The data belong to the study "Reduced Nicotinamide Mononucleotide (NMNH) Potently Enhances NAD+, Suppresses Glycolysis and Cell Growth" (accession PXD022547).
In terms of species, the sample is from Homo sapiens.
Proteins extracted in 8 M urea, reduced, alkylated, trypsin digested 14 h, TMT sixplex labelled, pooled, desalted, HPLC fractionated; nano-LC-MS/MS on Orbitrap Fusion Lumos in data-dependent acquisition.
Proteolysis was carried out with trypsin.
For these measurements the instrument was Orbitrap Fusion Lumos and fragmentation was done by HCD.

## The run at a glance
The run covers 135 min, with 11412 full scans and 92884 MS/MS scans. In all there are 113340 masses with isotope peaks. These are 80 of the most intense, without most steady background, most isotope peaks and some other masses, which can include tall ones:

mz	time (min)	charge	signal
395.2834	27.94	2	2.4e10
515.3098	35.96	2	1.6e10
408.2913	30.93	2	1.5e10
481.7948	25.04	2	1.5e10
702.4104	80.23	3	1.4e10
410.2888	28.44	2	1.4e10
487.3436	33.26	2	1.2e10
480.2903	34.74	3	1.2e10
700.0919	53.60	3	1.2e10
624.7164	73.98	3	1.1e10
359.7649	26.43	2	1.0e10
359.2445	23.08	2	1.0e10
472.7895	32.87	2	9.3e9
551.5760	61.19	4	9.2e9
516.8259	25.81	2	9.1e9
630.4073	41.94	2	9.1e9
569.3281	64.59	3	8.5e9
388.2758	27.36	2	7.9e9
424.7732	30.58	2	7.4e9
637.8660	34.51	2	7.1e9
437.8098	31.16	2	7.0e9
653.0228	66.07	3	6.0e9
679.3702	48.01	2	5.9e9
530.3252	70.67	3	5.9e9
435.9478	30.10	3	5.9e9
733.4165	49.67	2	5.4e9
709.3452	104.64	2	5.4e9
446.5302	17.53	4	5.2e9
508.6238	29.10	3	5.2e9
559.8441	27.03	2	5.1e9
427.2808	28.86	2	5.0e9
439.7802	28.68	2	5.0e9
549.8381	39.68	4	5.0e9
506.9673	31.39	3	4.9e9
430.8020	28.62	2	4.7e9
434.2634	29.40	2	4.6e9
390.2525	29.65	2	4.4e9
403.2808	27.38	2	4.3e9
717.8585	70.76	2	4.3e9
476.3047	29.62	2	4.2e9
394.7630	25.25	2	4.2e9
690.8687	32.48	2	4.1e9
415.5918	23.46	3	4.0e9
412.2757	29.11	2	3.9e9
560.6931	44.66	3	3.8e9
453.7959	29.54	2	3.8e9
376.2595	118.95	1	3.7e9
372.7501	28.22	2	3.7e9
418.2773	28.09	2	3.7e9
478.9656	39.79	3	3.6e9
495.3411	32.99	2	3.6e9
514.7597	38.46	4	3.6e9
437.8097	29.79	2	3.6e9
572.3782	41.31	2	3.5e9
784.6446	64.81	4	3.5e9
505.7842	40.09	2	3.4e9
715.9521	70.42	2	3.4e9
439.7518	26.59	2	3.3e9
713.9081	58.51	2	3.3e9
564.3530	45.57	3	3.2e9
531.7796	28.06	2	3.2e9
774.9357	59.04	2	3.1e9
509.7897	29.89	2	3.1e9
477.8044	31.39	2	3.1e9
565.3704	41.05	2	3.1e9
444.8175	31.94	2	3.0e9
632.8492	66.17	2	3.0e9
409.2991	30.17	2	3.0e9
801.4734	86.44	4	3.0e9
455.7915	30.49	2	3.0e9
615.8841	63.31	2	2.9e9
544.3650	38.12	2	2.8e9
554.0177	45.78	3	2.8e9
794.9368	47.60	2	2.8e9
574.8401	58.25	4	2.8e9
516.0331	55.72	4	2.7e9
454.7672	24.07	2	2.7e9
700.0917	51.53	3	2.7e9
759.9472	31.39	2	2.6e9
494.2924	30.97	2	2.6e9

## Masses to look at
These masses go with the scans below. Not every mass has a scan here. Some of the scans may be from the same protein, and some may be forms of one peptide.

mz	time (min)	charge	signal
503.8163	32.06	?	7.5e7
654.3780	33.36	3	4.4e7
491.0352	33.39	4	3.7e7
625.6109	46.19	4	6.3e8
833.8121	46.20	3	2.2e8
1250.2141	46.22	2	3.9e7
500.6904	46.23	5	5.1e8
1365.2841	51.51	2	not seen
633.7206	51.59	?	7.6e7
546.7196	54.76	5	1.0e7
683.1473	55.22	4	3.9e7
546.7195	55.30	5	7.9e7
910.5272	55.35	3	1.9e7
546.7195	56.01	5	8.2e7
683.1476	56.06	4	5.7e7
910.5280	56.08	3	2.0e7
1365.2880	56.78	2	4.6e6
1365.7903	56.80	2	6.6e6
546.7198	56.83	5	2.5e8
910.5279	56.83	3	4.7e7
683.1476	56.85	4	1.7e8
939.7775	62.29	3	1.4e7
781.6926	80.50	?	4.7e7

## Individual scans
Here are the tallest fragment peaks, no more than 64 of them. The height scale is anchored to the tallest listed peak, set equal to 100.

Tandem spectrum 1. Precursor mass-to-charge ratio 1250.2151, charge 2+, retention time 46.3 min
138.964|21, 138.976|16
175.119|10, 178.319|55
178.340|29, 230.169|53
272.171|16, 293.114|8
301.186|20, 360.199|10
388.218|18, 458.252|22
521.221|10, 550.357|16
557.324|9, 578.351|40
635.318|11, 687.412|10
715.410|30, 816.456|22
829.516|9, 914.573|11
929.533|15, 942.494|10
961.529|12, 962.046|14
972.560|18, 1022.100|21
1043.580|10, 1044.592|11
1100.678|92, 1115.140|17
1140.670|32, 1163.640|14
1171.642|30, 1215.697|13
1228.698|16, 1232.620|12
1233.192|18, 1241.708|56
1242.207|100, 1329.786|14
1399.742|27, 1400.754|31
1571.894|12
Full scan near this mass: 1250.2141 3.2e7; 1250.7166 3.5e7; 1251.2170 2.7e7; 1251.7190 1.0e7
Annotation: 175.119 = y1; 230.169 = cleaved tag; 272.171 = y2; 458.252 = y3; 550.357 = a3; 557.324 = y4; 578.351 = b3; 687.412 = a4; 715.410 = b4; 816.456 = b5; 914.573 = y5; 929.533 = b6; 961.529 = y14++; 1043.580 = b7; 1044.592 = b7 isotope; 1100.678 = y7; 1171.642 = b8; 1215.697 = y8; 1241.708 = precursor-NH3++; 1242.207 = precursor-NH3++ isotope; 1399.742 = b10; 1400.754 = b10 isotope
ID: GYK(tmt)HTLNQIDSVK(tmt)VWPR (99%)

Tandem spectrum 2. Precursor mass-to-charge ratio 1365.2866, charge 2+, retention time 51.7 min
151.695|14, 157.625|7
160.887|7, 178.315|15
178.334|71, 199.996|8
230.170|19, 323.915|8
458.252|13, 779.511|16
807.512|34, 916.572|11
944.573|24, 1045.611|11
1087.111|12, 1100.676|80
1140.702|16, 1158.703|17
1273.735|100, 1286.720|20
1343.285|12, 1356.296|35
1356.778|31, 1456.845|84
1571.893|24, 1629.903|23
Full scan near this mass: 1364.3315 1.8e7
Against scan 1, this peptide measures about 230.14 Da heavier. The peaks in common include scan 1's y3 and y7. Shifted by that mass: that scan's b7 to 1273.735, b10 to 1629.903.
Annotation: 230.170 = cleaved tag; 458.252 = y3; 779.511 = a3; 807.512 = b3; 916.572 = a4; 944.573 = b4; 1045.611 = b5; 1100.676 = y7; 1140.702 = b6-H2O; 1158.703 = b6; 1273.735 = b7; 1356.296 = precursor-H2O++; 1356.778 = precursor-NH3++; 1456.845 = y10; 1571.893 = y11; 1629.903 = b10
ID: (tmt)-GYK(tmt)HTLN(deam)QIDSVK(tmt)VWPR (99%)

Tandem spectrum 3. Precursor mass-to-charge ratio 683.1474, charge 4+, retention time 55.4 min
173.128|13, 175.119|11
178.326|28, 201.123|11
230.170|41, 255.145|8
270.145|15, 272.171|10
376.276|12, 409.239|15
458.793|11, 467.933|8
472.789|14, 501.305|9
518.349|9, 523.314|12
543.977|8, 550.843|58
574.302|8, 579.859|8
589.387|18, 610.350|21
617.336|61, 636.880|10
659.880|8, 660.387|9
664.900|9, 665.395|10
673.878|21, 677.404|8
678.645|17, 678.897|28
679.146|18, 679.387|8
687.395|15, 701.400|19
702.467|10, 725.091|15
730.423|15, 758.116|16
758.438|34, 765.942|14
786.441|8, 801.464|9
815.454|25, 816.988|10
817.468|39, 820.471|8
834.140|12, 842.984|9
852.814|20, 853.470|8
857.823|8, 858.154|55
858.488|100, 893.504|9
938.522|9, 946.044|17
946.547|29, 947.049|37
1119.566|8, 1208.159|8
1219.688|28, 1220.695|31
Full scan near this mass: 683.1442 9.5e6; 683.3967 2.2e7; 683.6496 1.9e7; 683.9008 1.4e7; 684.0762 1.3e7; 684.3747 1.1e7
Annotation: 175.119 = y1; 230.170 = cleaved tag; 255.145 = y2-NH3; 272.171 = y2; 467.933 = b8+++; 472.789 = b4++; 523.314 = b5++; 543.977 = b10+++; 550.843 = y7++; 579.859 = b6++; 636.880 = b7++; 664.900 = y9++; 665.395 = y9++ isotope; 678.645 = precursor-H2O++++; 678.897 = precursor-NH3++++; 679.146 = precursor-NH3++++ isotope; 701.400 = b8++; 725.091 = b13+++; 758.116 = b14+++; 786.441 = y11++; 815.454 = b10++; 842.984 = y12++; 893.504 = y13++; 1220.695 = b15-H2O++
ID: (tmt)-GYK(tmt)HTLNQ(deam)IDSVK(tmt)VWPR (70%); (tmt)-GYK(tmt)HTLN(deam)QIDSVK(tmt)VWPR (30%)
Positional isomers that this scan does not fully resolve.

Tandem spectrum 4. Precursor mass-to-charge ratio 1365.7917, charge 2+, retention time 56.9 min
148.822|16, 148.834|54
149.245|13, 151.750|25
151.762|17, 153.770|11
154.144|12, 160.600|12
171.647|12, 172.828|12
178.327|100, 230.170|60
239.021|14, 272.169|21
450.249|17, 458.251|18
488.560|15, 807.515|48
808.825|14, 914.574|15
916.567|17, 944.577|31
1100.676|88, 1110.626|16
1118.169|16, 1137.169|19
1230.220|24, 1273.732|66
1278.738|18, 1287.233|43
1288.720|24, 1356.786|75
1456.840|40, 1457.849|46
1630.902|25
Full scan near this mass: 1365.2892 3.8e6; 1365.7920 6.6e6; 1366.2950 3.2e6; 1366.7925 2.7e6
Annotation: 230.170 = cleaved tag; 272.169 = y2; 450.249 = b2; 458.251 = y3; 807.515 = b3; 914.574 = y5; 944.577 = b4; 1100.676 = y7; 1273.732 = b7; 1356.786 = precursor-NH3++; 1456.840 = y10; 1457.849 = y10 isotope
ID: (tmt)-GYK(tmt)HTLN(deam)QIDSVK(tmt)VWPR with an M+1 precursor (90%)

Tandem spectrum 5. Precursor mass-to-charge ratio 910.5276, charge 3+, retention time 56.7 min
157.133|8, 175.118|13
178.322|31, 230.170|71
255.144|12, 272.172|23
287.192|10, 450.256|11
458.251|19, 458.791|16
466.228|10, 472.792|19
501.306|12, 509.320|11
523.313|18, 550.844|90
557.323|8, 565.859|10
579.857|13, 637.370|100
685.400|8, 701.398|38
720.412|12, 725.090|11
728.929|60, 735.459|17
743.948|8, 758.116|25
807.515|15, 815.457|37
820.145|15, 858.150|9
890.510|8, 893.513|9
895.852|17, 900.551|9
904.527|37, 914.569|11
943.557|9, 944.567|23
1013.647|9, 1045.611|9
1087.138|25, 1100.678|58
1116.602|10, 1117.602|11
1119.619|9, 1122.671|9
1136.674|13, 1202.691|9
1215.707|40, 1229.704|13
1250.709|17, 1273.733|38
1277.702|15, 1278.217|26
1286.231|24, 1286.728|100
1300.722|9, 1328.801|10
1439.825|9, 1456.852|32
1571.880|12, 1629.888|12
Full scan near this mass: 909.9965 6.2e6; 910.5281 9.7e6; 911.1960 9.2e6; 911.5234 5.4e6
The same neutral mass as scan 2, at another charge, but 5 min later. Recurring here: scan 2's b4, b5, b7, b10, y3, y7, y10 and y11.
Annotation: 175.118 = y1; 230.170 = cleaved tag; 255.144 = y2-NH3; 272.172 = y2; 287.192 = b1; 450.256 = b2; 458.251 = y3; 472.792 = b4++; 523.313 = b5++; 550.844 = y7++; 557.323 = y4; 579.857 = b6++; 637.370 = b7++; 701.398 = b8++; 720.412 = y10-NH3++; 728.929 = y10++; 807.515 = b3; 815.457 = b10++; 893.513 = y13++; 904.527 = precursor-H2O+++; 914.569 = y5; 944.567 = b4; 1013.647 = y6; 1045.611 = b5; 1087.138 = b13++; 1100.678 = y7; 1136.674 = b14++; 1215.707 = y8; 1229.704 = b15++; 1273.733 = b7; 1328.801 = y9; 1439.825 = y10-NH3; 1456.852 = y10; 1571.880 = y11; 1629.888 = b10
ID: (tmt)-GYK(tmt)HTLN(deam)QIDSVK(tmt)VWPR (99%)

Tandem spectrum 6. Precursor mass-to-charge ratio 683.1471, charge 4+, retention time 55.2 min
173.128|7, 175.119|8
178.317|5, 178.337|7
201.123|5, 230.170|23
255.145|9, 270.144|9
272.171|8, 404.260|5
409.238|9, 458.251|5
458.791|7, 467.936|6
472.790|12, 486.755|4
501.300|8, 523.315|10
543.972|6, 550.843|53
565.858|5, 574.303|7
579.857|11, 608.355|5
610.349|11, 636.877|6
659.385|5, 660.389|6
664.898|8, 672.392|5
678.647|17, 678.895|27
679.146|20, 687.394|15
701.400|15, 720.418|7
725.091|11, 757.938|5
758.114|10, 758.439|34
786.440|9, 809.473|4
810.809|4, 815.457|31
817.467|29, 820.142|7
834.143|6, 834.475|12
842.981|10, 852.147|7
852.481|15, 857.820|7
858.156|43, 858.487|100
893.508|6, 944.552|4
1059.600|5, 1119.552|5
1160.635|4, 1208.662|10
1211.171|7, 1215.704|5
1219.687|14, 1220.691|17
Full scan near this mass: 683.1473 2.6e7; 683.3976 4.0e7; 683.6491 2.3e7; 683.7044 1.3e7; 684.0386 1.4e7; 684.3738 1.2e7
Same neutral mass as scan 5, in a different charge state, but 2 min earlier. A modification may sit on another residue here, which would move the fragments between the two sites. Shared peaks include scan 5's b8++, b10++, y1, y2, y3, y7++, y8 and y13++.
Annotation: 175.119 = y1; 230.170 = cleaved tag; 255.145 = y2-NH3; 272.171 = y2; 404.260 = b3++; 458.251 = y3; 467.936 = b8+++; 472.790 = b4++; 523.315 = b5++; 543.972 = b10+++; 550.843 = y7++; 579.857 = b6++; 608.355 = y8++; 636.877 = b7++; 664.898 = y9++; 678.647 = precursor-H2O++++; 678.895 = precursor-NH3++++; 679.146 = precursor-NH3++++ isotope; 701.400 = b8++; 720.418 = y10-H2O++; 725.091 = b13+++; 757.938 = b9++; 758.114 = b14+++; 786.440 = y11++; 815.457 = b10++; 820.142 = b15+++; 834.475 = y12-NH3++; 842.981 = y12++; 893.508 = y13++; 1215.704 = y8; 1220.691 = b15-H2O++
ID: (tmt)-GYK(tmt)HTLNQ(deam)IDSVK(tmt)VWPR (70%); (tmt)-GYK(tmt)HTLN(deam)QIDSVK(tmt)VWPR (30%)
Positional isomers that this scan does not fully resolve.

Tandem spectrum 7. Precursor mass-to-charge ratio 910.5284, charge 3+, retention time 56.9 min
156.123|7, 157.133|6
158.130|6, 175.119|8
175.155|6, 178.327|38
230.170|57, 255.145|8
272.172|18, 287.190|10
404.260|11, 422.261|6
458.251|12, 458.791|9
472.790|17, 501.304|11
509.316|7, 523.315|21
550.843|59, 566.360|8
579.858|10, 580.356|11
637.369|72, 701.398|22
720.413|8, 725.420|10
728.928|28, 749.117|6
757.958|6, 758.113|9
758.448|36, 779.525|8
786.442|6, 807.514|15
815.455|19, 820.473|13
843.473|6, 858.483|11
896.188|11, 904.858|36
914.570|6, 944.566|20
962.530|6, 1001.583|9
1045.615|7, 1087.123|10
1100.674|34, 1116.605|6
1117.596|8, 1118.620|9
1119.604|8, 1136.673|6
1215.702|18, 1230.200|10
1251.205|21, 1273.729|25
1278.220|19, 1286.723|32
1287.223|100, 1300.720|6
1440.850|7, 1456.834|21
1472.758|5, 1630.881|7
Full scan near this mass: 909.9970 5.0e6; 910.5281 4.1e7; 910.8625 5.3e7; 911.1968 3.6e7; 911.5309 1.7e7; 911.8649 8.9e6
Same precursor as scan 5 and at about the same time. Recurring here: scan 5's y2, y3, y5, y7, y7++, y8, y10 and y10++.
Annotation: 175.119 = y1; 230.170 = cleaved tag; 255.145 = y2-NH3; 272.172 = y2; 287.190 = b1; 404.260 = b3++; 422.261 = a2; 458.251 = y3; 472.790 = b4++; 523.315 = b5++; 550.843 = y7++; 579.858 = b6++; 580.356 = b6++ isotope; 637.369 = b7++; 701.398 = b8++; 720.413 = y10-NH3++; 728.928 = y10++; 779.525 = a3; 786.442 = y11++; 807.514 = b3; 815.455 = b10++; 904.858 = precursor-NH3+++; 914.570 = y5; 944.566 = b4; 1045.615 = b5; 1087.123 = b13++; 1100.674 = y7; 1136.673 = b14++; 1215.702 = y8; 1273.729 = b7; 1278.220 = b16++; 1456.834 = y10
ID: (tmt)-GYK(tmt)HTLN(deam)QIDSVK(tmt)VWPR (99%)

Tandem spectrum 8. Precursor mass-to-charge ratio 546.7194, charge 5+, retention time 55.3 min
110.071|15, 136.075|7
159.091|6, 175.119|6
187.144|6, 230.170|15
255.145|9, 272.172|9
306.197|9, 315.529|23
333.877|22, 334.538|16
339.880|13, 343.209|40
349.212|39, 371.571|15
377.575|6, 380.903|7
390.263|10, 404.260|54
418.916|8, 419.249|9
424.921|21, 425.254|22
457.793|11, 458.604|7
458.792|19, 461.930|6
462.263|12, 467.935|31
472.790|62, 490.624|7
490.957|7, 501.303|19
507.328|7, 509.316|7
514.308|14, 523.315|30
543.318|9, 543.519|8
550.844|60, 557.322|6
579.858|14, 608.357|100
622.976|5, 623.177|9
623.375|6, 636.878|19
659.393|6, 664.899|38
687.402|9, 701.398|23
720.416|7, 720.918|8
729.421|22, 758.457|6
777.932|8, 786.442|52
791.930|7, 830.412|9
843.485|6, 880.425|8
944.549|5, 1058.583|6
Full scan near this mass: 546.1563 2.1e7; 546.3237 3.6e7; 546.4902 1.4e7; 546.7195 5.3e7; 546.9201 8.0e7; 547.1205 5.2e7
Same neutral mass as scan 5, in a different charge state. A modification may sit on another residue here, which would move the fragments between the two sites. Shared peaks include that scan's b4++, b5++, b6++, b8++, y1, y2, y4 and y7++.
Annotation: 110.071 = imm(H); 136.075 = imm(Y); 159.091 = imm(W); 175.119 = y1; 230.170 = cleaved tag; 255.145 = y2-NH3; 272.172 = y2; 315.529 = b4+++; 349.212 = b5+++; 404.260 = b3++; 424.921 = b7+++; 425.254 = b7+++ isotope; 457.793 = y5++; 467.935 = b8+++; 472.790 = b4++; 507.328 = y6++; 514.308 = b5-H2O++; 523.315 = b5++; 543.318 = precursor-NH3^5; 543.519 = precursor-NH3^5 isotope; 550.844 = y7++; 557.322 = y4; 579.858 = b6++; 608.357 = y8++; 636.878 = b7++; 659.393 = internal DSVK(tmt); 664.899 = y9++; 701.398 = b8++; 720.416 = y10-H2O++; 720.918 = y10-H2O++ isotope; 729.421 = y10++; 777.932 = y11-NH3++; 786.442 = y11++
ID: (tmt)-GYK(tmt)HTLNQ(deam)IDSVK(tmt)VWPR (95%)

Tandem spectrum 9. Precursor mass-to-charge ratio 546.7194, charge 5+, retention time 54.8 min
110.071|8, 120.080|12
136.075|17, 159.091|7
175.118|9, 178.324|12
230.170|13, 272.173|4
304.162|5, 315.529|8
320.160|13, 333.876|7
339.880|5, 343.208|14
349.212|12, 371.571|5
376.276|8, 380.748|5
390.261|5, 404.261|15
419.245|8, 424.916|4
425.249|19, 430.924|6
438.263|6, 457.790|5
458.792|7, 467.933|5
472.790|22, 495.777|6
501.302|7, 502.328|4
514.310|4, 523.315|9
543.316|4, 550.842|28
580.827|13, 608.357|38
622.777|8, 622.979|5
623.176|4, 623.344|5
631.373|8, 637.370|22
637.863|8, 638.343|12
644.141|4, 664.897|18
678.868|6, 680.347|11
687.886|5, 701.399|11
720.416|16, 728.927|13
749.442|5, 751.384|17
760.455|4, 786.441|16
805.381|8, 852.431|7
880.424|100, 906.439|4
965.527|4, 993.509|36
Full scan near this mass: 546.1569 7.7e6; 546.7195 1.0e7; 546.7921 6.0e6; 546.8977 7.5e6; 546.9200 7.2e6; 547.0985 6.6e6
The same precursor as scan 8. A modification may sit on another residue here, which would move the fragments between the two sites. The peaks in common include that scan's b8+++, y1, y2, y5++, y7++, y8++, y9++ and y11++.
Annotation: 110.071 = imm(H); 136.075 = imm(Y); 159.091 = imm(W); 175.118 = y1; 230.170 = cleaved tag; 272.173 = y2; 315.529 = b4+++; 349.212 = b5+++; 404.261 = b3++; 425.249 = b7+++; 457.790 = y5++; 467.933 = b8+++; 472.790 = b4++; 514.310 = b5-H2O++; 523.315 = b5++; 543.316 = precursor-NH3^5; 550.842 = y7++; 608.357 = y8++; 637.370 = b7++; 664.897 = y9++; 701.399 = b8++; 720.416 = y10-NH3++; 728.927 = y10++; 786.441 = y11++
ID: (tmt)-GYK(tmt)HTLN(deam)QIDSVK(tmt)VWPR (99%)

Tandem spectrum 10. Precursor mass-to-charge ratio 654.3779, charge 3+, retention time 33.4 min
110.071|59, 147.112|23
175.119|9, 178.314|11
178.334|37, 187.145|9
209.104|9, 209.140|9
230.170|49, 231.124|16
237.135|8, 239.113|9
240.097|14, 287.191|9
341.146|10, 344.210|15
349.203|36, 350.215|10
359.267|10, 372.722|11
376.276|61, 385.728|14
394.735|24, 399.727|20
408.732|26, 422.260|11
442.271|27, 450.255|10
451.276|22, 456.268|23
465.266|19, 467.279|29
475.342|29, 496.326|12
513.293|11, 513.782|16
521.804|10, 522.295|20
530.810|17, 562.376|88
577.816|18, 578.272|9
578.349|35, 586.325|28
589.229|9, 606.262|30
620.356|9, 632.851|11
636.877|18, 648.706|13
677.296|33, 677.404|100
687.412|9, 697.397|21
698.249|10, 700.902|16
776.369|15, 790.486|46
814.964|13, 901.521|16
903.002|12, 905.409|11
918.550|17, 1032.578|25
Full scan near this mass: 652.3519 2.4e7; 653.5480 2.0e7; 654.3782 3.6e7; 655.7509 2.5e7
Compared with scan 1, the neutral mass is about 538.30 Da lighter. The peaks in common include that scan's b3. Moved by the same mass: that scan's y5 to 376.276 (y1 here), y7 to 562.376 (y3 here), y8 to 677.404 (y4 here).
Annotation: 110.071 = imm(H); 230.170 = cleaved tag; 239.113 = internal HT; 349.203 = b4-H2O++; 376.276 = y1; 399.727 = b5-H2O++; 408.732 = b5++; 456.268 = b6-H2O++; 475.342 = y2; 513.293 = b7-H2O++; 513.782 = b7-NH3++; 522.295 = b7++; 562.376 = y3; 577.816 = b8-NH3++; 578.349 = b3; 586.325 = b8++; 648.706 = precursor-NH3+++; 677.404 = y4; 697.397 = b4-H2O; 790.486 = y5; 901.521 = y6-NH3; 918.550 = y6
ID: GYK(tmt)HTLNQIDSVK(tmt) (99%)

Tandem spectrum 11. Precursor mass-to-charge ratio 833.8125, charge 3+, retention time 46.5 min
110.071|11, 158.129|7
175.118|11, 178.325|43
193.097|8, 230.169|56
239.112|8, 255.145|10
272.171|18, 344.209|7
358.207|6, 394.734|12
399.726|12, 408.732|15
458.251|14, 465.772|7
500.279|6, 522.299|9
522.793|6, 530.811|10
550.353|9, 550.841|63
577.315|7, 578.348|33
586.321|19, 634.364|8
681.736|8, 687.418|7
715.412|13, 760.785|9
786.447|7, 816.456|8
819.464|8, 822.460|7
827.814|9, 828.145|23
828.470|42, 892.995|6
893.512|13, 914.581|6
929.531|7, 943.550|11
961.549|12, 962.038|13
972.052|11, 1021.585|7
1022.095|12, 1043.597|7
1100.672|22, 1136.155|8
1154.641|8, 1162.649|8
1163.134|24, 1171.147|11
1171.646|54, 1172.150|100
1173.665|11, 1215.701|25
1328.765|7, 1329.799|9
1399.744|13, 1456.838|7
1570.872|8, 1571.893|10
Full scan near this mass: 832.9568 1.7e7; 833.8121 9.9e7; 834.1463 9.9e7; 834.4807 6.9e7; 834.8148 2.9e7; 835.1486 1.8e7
The same neutral mass as scan 1, at another charge and at about the same time. Recurring here: scan 1's b10, y1, y2, y3, y5, y7, y8 and y14++.
Annotation: 110.071 = imm(H); 175.118 = y1; 193.097 = a2; 230.169 = cleaved tag; 239.112 = internal HT; 255.145 = y2-NH3; 272.171 = y2; 358.207 = b4++; 399.726 = b5-H2O++; 408.732 = b5++; 458.251 = y3; 522.299 = b7++; 550.353 = a3; 550.841 = y7++; 577.315 = b8-H2O++; 578.348 = b3; 586.321 = b8++; 634.364 = b9-NH3++; 715.412 = b4; 816.456 = b5; 827.814 = precursor-H2O+++; 828.145 = precursor-NH3+++; 914.581 = y5; 929.531 = b6; 961.549 = y14++; 972.052 = b13++; 1021.585 = b14++; 1022.095 = b14++ isotope; 1043.597 = b7; 1100.672 = y7; 1154.641 = b16-NH3++; 1171.646 = b8; 1215.701 = y8; 1328.765 = y9; 1399.744 = b10; 1456.838 = y10; 1570.872 = y11
ID: GYK(tmt)HTLNQIDSVK(tmt)VWPR (99%)

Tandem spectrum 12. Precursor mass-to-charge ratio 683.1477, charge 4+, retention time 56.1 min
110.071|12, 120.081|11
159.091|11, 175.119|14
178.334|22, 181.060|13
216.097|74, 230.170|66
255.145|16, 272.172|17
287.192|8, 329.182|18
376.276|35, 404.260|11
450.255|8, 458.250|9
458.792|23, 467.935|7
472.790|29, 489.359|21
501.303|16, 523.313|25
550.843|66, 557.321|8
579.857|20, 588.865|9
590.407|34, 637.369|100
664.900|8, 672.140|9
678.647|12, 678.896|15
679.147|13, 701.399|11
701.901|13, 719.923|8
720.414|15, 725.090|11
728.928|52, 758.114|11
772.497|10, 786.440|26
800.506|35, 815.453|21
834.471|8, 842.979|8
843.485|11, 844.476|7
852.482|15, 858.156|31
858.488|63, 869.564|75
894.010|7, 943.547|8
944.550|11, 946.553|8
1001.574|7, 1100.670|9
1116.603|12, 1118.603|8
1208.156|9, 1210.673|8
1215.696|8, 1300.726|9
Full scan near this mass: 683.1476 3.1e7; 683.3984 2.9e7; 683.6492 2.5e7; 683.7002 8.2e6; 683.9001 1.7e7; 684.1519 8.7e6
Same neutral mass as scan 5, at another charge. Recurring here: scan 5's y1, y2, y3, y4, y7, y7++, y8 and y10++.
Annotation: 110.071 = imm(H); 159.091 = imm(W); 175.119 = y1; 230.170 = cleaved tag; 255.145 = y2-NH3; 272.172 = y2; 287.192 = b1; 404.260 = b3++; 450.255 = b2; 458.250 = y3; 467.935 = b8+++; 472.790 = b4++; 523.313 = b5++; 550.843 = y7++; 557.321 = y4; 579.857 = b6++; 637.369 = b7++; 664.900 = y9++; 678.647 = precursor-H2O++++; 678.896 = precursor-NH3++++; 679.147 = precursor-NH3++++ isotope; 701.399 = b8++; 701.901 = b8++ isotope; 719.923 = y10-H2O++; 720.414 = y10-NH3++; 725.090 = b13+++; 728.928 = y10++; 758.114 = b14+++; 786.440 = y11++; 815.453 = b10++; 834.471 = y12-NH3++; 842.979 = y12++; 843.485 = y12++ isotope; 1100.670 = y7; 1215.696 = y8
ID: (tmt)-GYK(tmt)HTLN(deam)QIDSVK(tmt)VWPR (99%)

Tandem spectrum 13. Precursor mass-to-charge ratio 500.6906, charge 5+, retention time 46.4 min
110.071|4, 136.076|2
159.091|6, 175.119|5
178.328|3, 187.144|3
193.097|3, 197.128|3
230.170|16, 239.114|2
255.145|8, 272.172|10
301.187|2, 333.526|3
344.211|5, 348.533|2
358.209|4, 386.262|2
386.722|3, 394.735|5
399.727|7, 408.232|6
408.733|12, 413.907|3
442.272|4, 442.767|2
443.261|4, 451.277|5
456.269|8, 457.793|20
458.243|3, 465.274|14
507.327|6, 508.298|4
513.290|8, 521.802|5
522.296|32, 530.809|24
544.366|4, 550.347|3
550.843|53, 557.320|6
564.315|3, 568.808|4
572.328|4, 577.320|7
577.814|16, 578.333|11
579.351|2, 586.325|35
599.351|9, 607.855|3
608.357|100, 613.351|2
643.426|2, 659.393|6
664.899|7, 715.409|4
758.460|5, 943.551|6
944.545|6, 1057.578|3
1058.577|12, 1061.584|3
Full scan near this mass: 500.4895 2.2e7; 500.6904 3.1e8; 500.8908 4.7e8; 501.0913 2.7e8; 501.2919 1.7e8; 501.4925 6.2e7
The same neutral mass as scan 11, at another charge and at about the same time. Recurring here: that scan's b4, b4++, b5++, b7++, b8++, y1, y2 and y7++.
Annotation: 110.071 = imm(H); 136.076 = imm(Y); 159.091 = imm(W); 175.119 = y1; 193.097 = a2; 230.170 = cleaved tag; 239.114 = internal HT; 255.145 = y2-NH3; 272.172 = y2; 348.533 = b7+++; 358.209 = b4++; 399.727 = b5-H2O++; 408.733 = b5++; 456.269 = b6-H2O++; 457.793 = y5++; 465.274 = b6++; 507.327 = y6++; 513.290 = b7-H2O++; 522.296 = b7++; 544.366 = internal SVK(tmt); 550.843 = y7++; 557.320 = y4; 577.320 = b8-H2O++; 577.814 = b8-NH3++; 586.325 = b8++; 599.351 = y8-H2O++; 608.357 = y8++; 659.393 = internal DSVK(tmt); 664.899 = y9++; 715.409 = b4
ID: GYK(tmt)HTLNQIDSVK(tmt)VWPR (99%)

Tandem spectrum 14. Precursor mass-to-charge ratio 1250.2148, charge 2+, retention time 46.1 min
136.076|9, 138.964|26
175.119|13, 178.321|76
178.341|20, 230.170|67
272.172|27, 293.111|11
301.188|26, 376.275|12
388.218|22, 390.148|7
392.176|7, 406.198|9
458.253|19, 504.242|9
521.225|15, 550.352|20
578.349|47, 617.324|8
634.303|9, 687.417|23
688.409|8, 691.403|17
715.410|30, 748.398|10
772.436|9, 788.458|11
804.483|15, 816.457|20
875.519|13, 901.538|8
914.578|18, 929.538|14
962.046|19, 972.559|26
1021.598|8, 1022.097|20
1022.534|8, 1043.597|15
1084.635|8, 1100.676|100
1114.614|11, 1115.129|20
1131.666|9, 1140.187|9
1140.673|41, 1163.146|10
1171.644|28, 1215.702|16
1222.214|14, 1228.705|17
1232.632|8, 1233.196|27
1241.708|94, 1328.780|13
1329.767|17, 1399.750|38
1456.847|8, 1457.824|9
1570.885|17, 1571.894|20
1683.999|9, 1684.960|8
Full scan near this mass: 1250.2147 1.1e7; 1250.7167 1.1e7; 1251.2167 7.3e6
Same precursor as scan 1 and at about the same time. Recurring here: scan 1's b8, b10, y1, y2, y3, y5, y7 and y8.
Annotation: 136.076 = imm(Y); 175.119 = y1; 230.170 = cleaved tag; 272.172 = y2; 458.253 = y3; 550.352 = a3; 578.349 = b3; 687.417 = a4; 715.410 = b4; 788.458 = a5; 816.457 = b5; 914.578 = y5; 929.538 = b6; 1021.598 = b14++; 1022.097 = b14++ isotope; 1043.597 = b7; 1100.676 = y7; 1114.614 = b15++; 1131.666 = y15-NH3++; 1140.187 = y15++; 1163.146 = b16++; 1171.644 = b8; 1215.702 = y8; 1241.708 = precursor-NH3++; 1328.780 = y9; 1399.750 = b10; 1456.847 = y10; 1570.885 = y11; 1571.894 = y11 isotope; 1683.999 = y12
ID: GYK(tmt)HTLNQIDSVK(tmt)VWPR (99%)

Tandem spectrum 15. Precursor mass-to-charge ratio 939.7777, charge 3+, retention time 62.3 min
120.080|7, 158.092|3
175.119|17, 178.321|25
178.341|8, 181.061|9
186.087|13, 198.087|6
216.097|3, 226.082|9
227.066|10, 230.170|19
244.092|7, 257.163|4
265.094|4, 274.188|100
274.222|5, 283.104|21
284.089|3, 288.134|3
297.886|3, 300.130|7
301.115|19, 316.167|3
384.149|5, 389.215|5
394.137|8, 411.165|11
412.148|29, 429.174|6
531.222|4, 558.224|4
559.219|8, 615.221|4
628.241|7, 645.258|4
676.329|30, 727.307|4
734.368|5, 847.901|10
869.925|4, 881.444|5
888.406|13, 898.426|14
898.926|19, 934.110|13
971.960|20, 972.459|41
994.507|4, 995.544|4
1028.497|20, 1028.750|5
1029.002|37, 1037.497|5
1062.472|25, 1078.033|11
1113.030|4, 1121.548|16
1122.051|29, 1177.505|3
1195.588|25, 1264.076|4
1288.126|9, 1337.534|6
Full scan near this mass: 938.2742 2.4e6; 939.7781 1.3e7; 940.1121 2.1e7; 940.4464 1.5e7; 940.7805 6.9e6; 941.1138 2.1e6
Annotation: 120.080 = imm(F); 158.092 = y1-NH3; 175.119 = y1; 186.087 = internal GQ; 216.097 = a2; 226.082 = b2-H2O; 227.066 = b2-NH3; 230.170 = cleaved tag; 244.092 = b2; 257.163 = y2-NH3; 274.188 = y2; 283.104 = b3-H2O; 284.089 = b3-NH3; 301.115 = b3; 389.215 = y3; 411.165 = b4-H2O; 412.148 = b4-NH3; 429.174 = b4; 559.219 = b5-NH3; 645.258 = b6-H2O; 676.329 = y6; 734.368 = internal TK(tmt)C(cam)D; 847.901 = y13++; 869.925 = b13-NH3++; 888.406 = y8; 898.426 = y14++; 898.926 = y14++ isotope; 934.110 = precursor-NH3+++; 971.960 = y15++; 972.459 = y15++ isotope; 1028.497 = y16++; 1029.002 = y16++ isotope; 1062.472 = y10; 1078.033 = y17++; 1113.030 = y18-NH3++; 1121.548 = y18++; 1122.051 = y18++ isotope; 1177.505 = y11; 1264.076 = b21-NH3++; 1337.534 = y12
ID: QDGQFSVLFTK(tmt)C(cam)DSSPDSAEDVR (99%)

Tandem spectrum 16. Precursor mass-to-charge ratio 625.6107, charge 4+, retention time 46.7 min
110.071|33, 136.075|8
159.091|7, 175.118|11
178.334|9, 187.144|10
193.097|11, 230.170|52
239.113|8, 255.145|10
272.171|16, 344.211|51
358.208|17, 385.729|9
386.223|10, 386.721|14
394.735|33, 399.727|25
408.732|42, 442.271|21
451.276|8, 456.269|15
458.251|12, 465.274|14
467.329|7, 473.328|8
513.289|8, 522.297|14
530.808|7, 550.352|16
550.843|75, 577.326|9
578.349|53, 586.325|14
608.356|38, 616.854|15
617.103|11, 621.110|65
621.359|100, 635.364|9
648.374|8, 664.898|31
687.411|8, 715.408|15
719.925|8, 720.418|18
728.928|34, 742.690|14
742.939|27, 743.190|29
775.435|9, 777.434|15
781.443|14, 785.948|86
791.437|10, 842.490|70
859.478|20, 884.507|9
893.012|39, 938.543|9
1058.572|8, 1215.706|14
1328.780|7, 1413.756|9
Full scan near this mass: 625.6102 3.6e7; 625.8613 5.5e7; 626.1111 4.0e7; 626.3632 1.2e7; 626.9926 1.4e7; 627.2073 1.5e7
The same neutral mass as scan 14, in a different charge state. Recurring here: that scan's b3, b4, y1, y2, y3, y8 and y9.
Annotation: 110.071 = imm(H); 136.075 = imm(Y); 159.091 = imm(W); 175.118 = y1; 193.097 = a2; 230.170 = cleaved tag; 239.113 = internal HT; 255.145 = y2-NH3; 272.171 = y2; 358.208 = b4++; 399.727 = b5-H2O++; 408.732 = b5++; 456.269 = b6-H2O++; 458.251 = y3; 465.274 = b6++; 513.289 = b7-H2O++; 522.297 = b7++; 550.352 = a3; 550.843 = y7++; 578.349 = b3; 586.325 = b8++; 608.356 = y8++; 621.110 = precursor-H2O++++; 621.359 = precursor-NH3++++; 648.374 = b13+++; 664.898 = y9++; 687.411 = a4; 715.408 = b4; 719.925 = y10-H2O++; 720.418 = y10-NH3++; 728.928 = y10++; 777.434 = y11-NH3++; 785.948 = y11++; 842.490 = y12++; 884.507 = y13-NH3++; 893.012 = y13++; 1215.706 = y8; 1328.780 = y9
ID: GYK(tmt)HTLNQIDSVK(tmt)VWPR (99%)

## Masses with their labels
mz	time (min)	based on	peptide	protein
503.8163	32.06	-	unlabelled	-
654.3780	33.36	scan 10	GYK(tmt)HTLNQIDSVK(tmt)	AHSG of Bos taurus, a contaminant
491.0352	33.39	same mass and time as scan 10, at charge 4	GYK(tmt)HTLNQIDSVK(tmt)	AHSG of Bos taurus, a contaminant
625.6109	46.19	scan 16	GYK(tmt)HTLNQIDSVK(tmt)VWPR	AHSG of Bos taurus, a contaminant
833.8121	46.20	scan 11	GYK(tmt)HTLNQIDSVK(tmt)VWPR	AHSG of Bos taurus, a contaminant
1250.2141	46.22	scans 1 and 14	GYK(tmt)HTLNQIDSVK(tmt)VWPR	AHSG of Bos taurus, a contaminant
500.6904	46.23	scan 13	GYK(tmt)HTLNQIDSVK(tmt)VWPR	AHSG of Bos taurus, a contaminant
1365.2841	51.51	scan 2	(tmt)-GYK(tmt)HTLN(deam)QIDSVK(tmt)VWPR	AHSG of Bos taurus, a contaminant
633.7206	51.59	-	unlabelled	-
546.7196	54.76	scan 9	(tmt)-GYK(tmt)HTLN(deam)QIDSVK(tmt)VWPR	AHSG of Bos taurus, a contaminant
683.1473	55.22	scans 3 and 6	(tmt)-GYK(tmt)HTLNQ(deam)IDSVK(tmt)VWPR (site uncertain)	AHSG of Bos taurus, a contaminant
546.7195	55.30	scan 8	(tmt)-GYK(tmt)HTLNQ(deam)IDSVK(tmt)VWPR	AHSG of Bos taurus, a contaminant
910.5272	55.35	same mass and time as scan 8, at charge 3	(tmt)-GYK(tmt)HTLNQ(deam)IDSVK(tmt)VWPR	AHSG of Bos taurus, a contaminant
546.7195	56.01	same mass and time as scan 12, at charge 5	(tmt)-GYK(tmt)HTLN(deam)QIDSVK(tmt)VWPR	AHSG of Bos taurus, a contaminant
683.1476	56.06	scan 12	(tmt)-GYK(tmt)HTLN(deam)QIDSVK(tmt)VWPR	AHSG of Bos taurus, a contaminant
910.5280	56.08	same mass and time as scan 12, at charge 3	(tmt)-GYK(tmt)HTLN(deam)QIDSVK(tmt)VWPR	AHSG of Bos taurus, a contaminant
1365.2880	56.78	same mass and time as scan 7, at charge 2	(tmt)-GYK(tmt)HTLN(deam)QIDSVK(tmt)VWPR	AHSG of Bos taurus, a contaminant
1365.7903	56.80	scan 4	(tmt)-GYK(tmt)HTLN(deam)QIDSVK(tmt)VWPR with an M+1 precursor	AHSG of Bos taurus, a contaminant
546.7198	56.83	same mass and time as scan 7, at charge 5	(tmt)-GYK(tmt)HTLN(deam)QIDSVK(tmt)VWPR	AHSG of Bos taurus, a contaminant
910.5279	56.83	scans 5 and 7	(tmt)-GYK(tmt)HTLN(deam)QIDSVK(tmt)VWPR	AHSG of Bos taurus, a contaminant
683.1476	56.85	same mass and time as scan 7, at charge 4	(tmt)-GYK(tmt)HTLN(deam)QIDSVK(tmt)VWPR	AHSG of Bos taurus, a contaminant
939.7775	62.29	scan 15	QDGQFSVLFTK(tmt)C(cam)DSSPDSAEDVR	AHSG of Bos taurus, a contaminant
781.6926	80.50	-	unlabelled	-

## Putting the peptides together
- Scans 1, 2, 3, 4, 5, 6, 7, 8, 9, 10, 11, 12, 13, 14, 15 and 16: 3 peptides of Alpha-2-HS-glycoprotein (AHSG, P12763, Bos taurus), a common contaminant. These scans cover residues 55-71 and 121-143 of its 359 residues.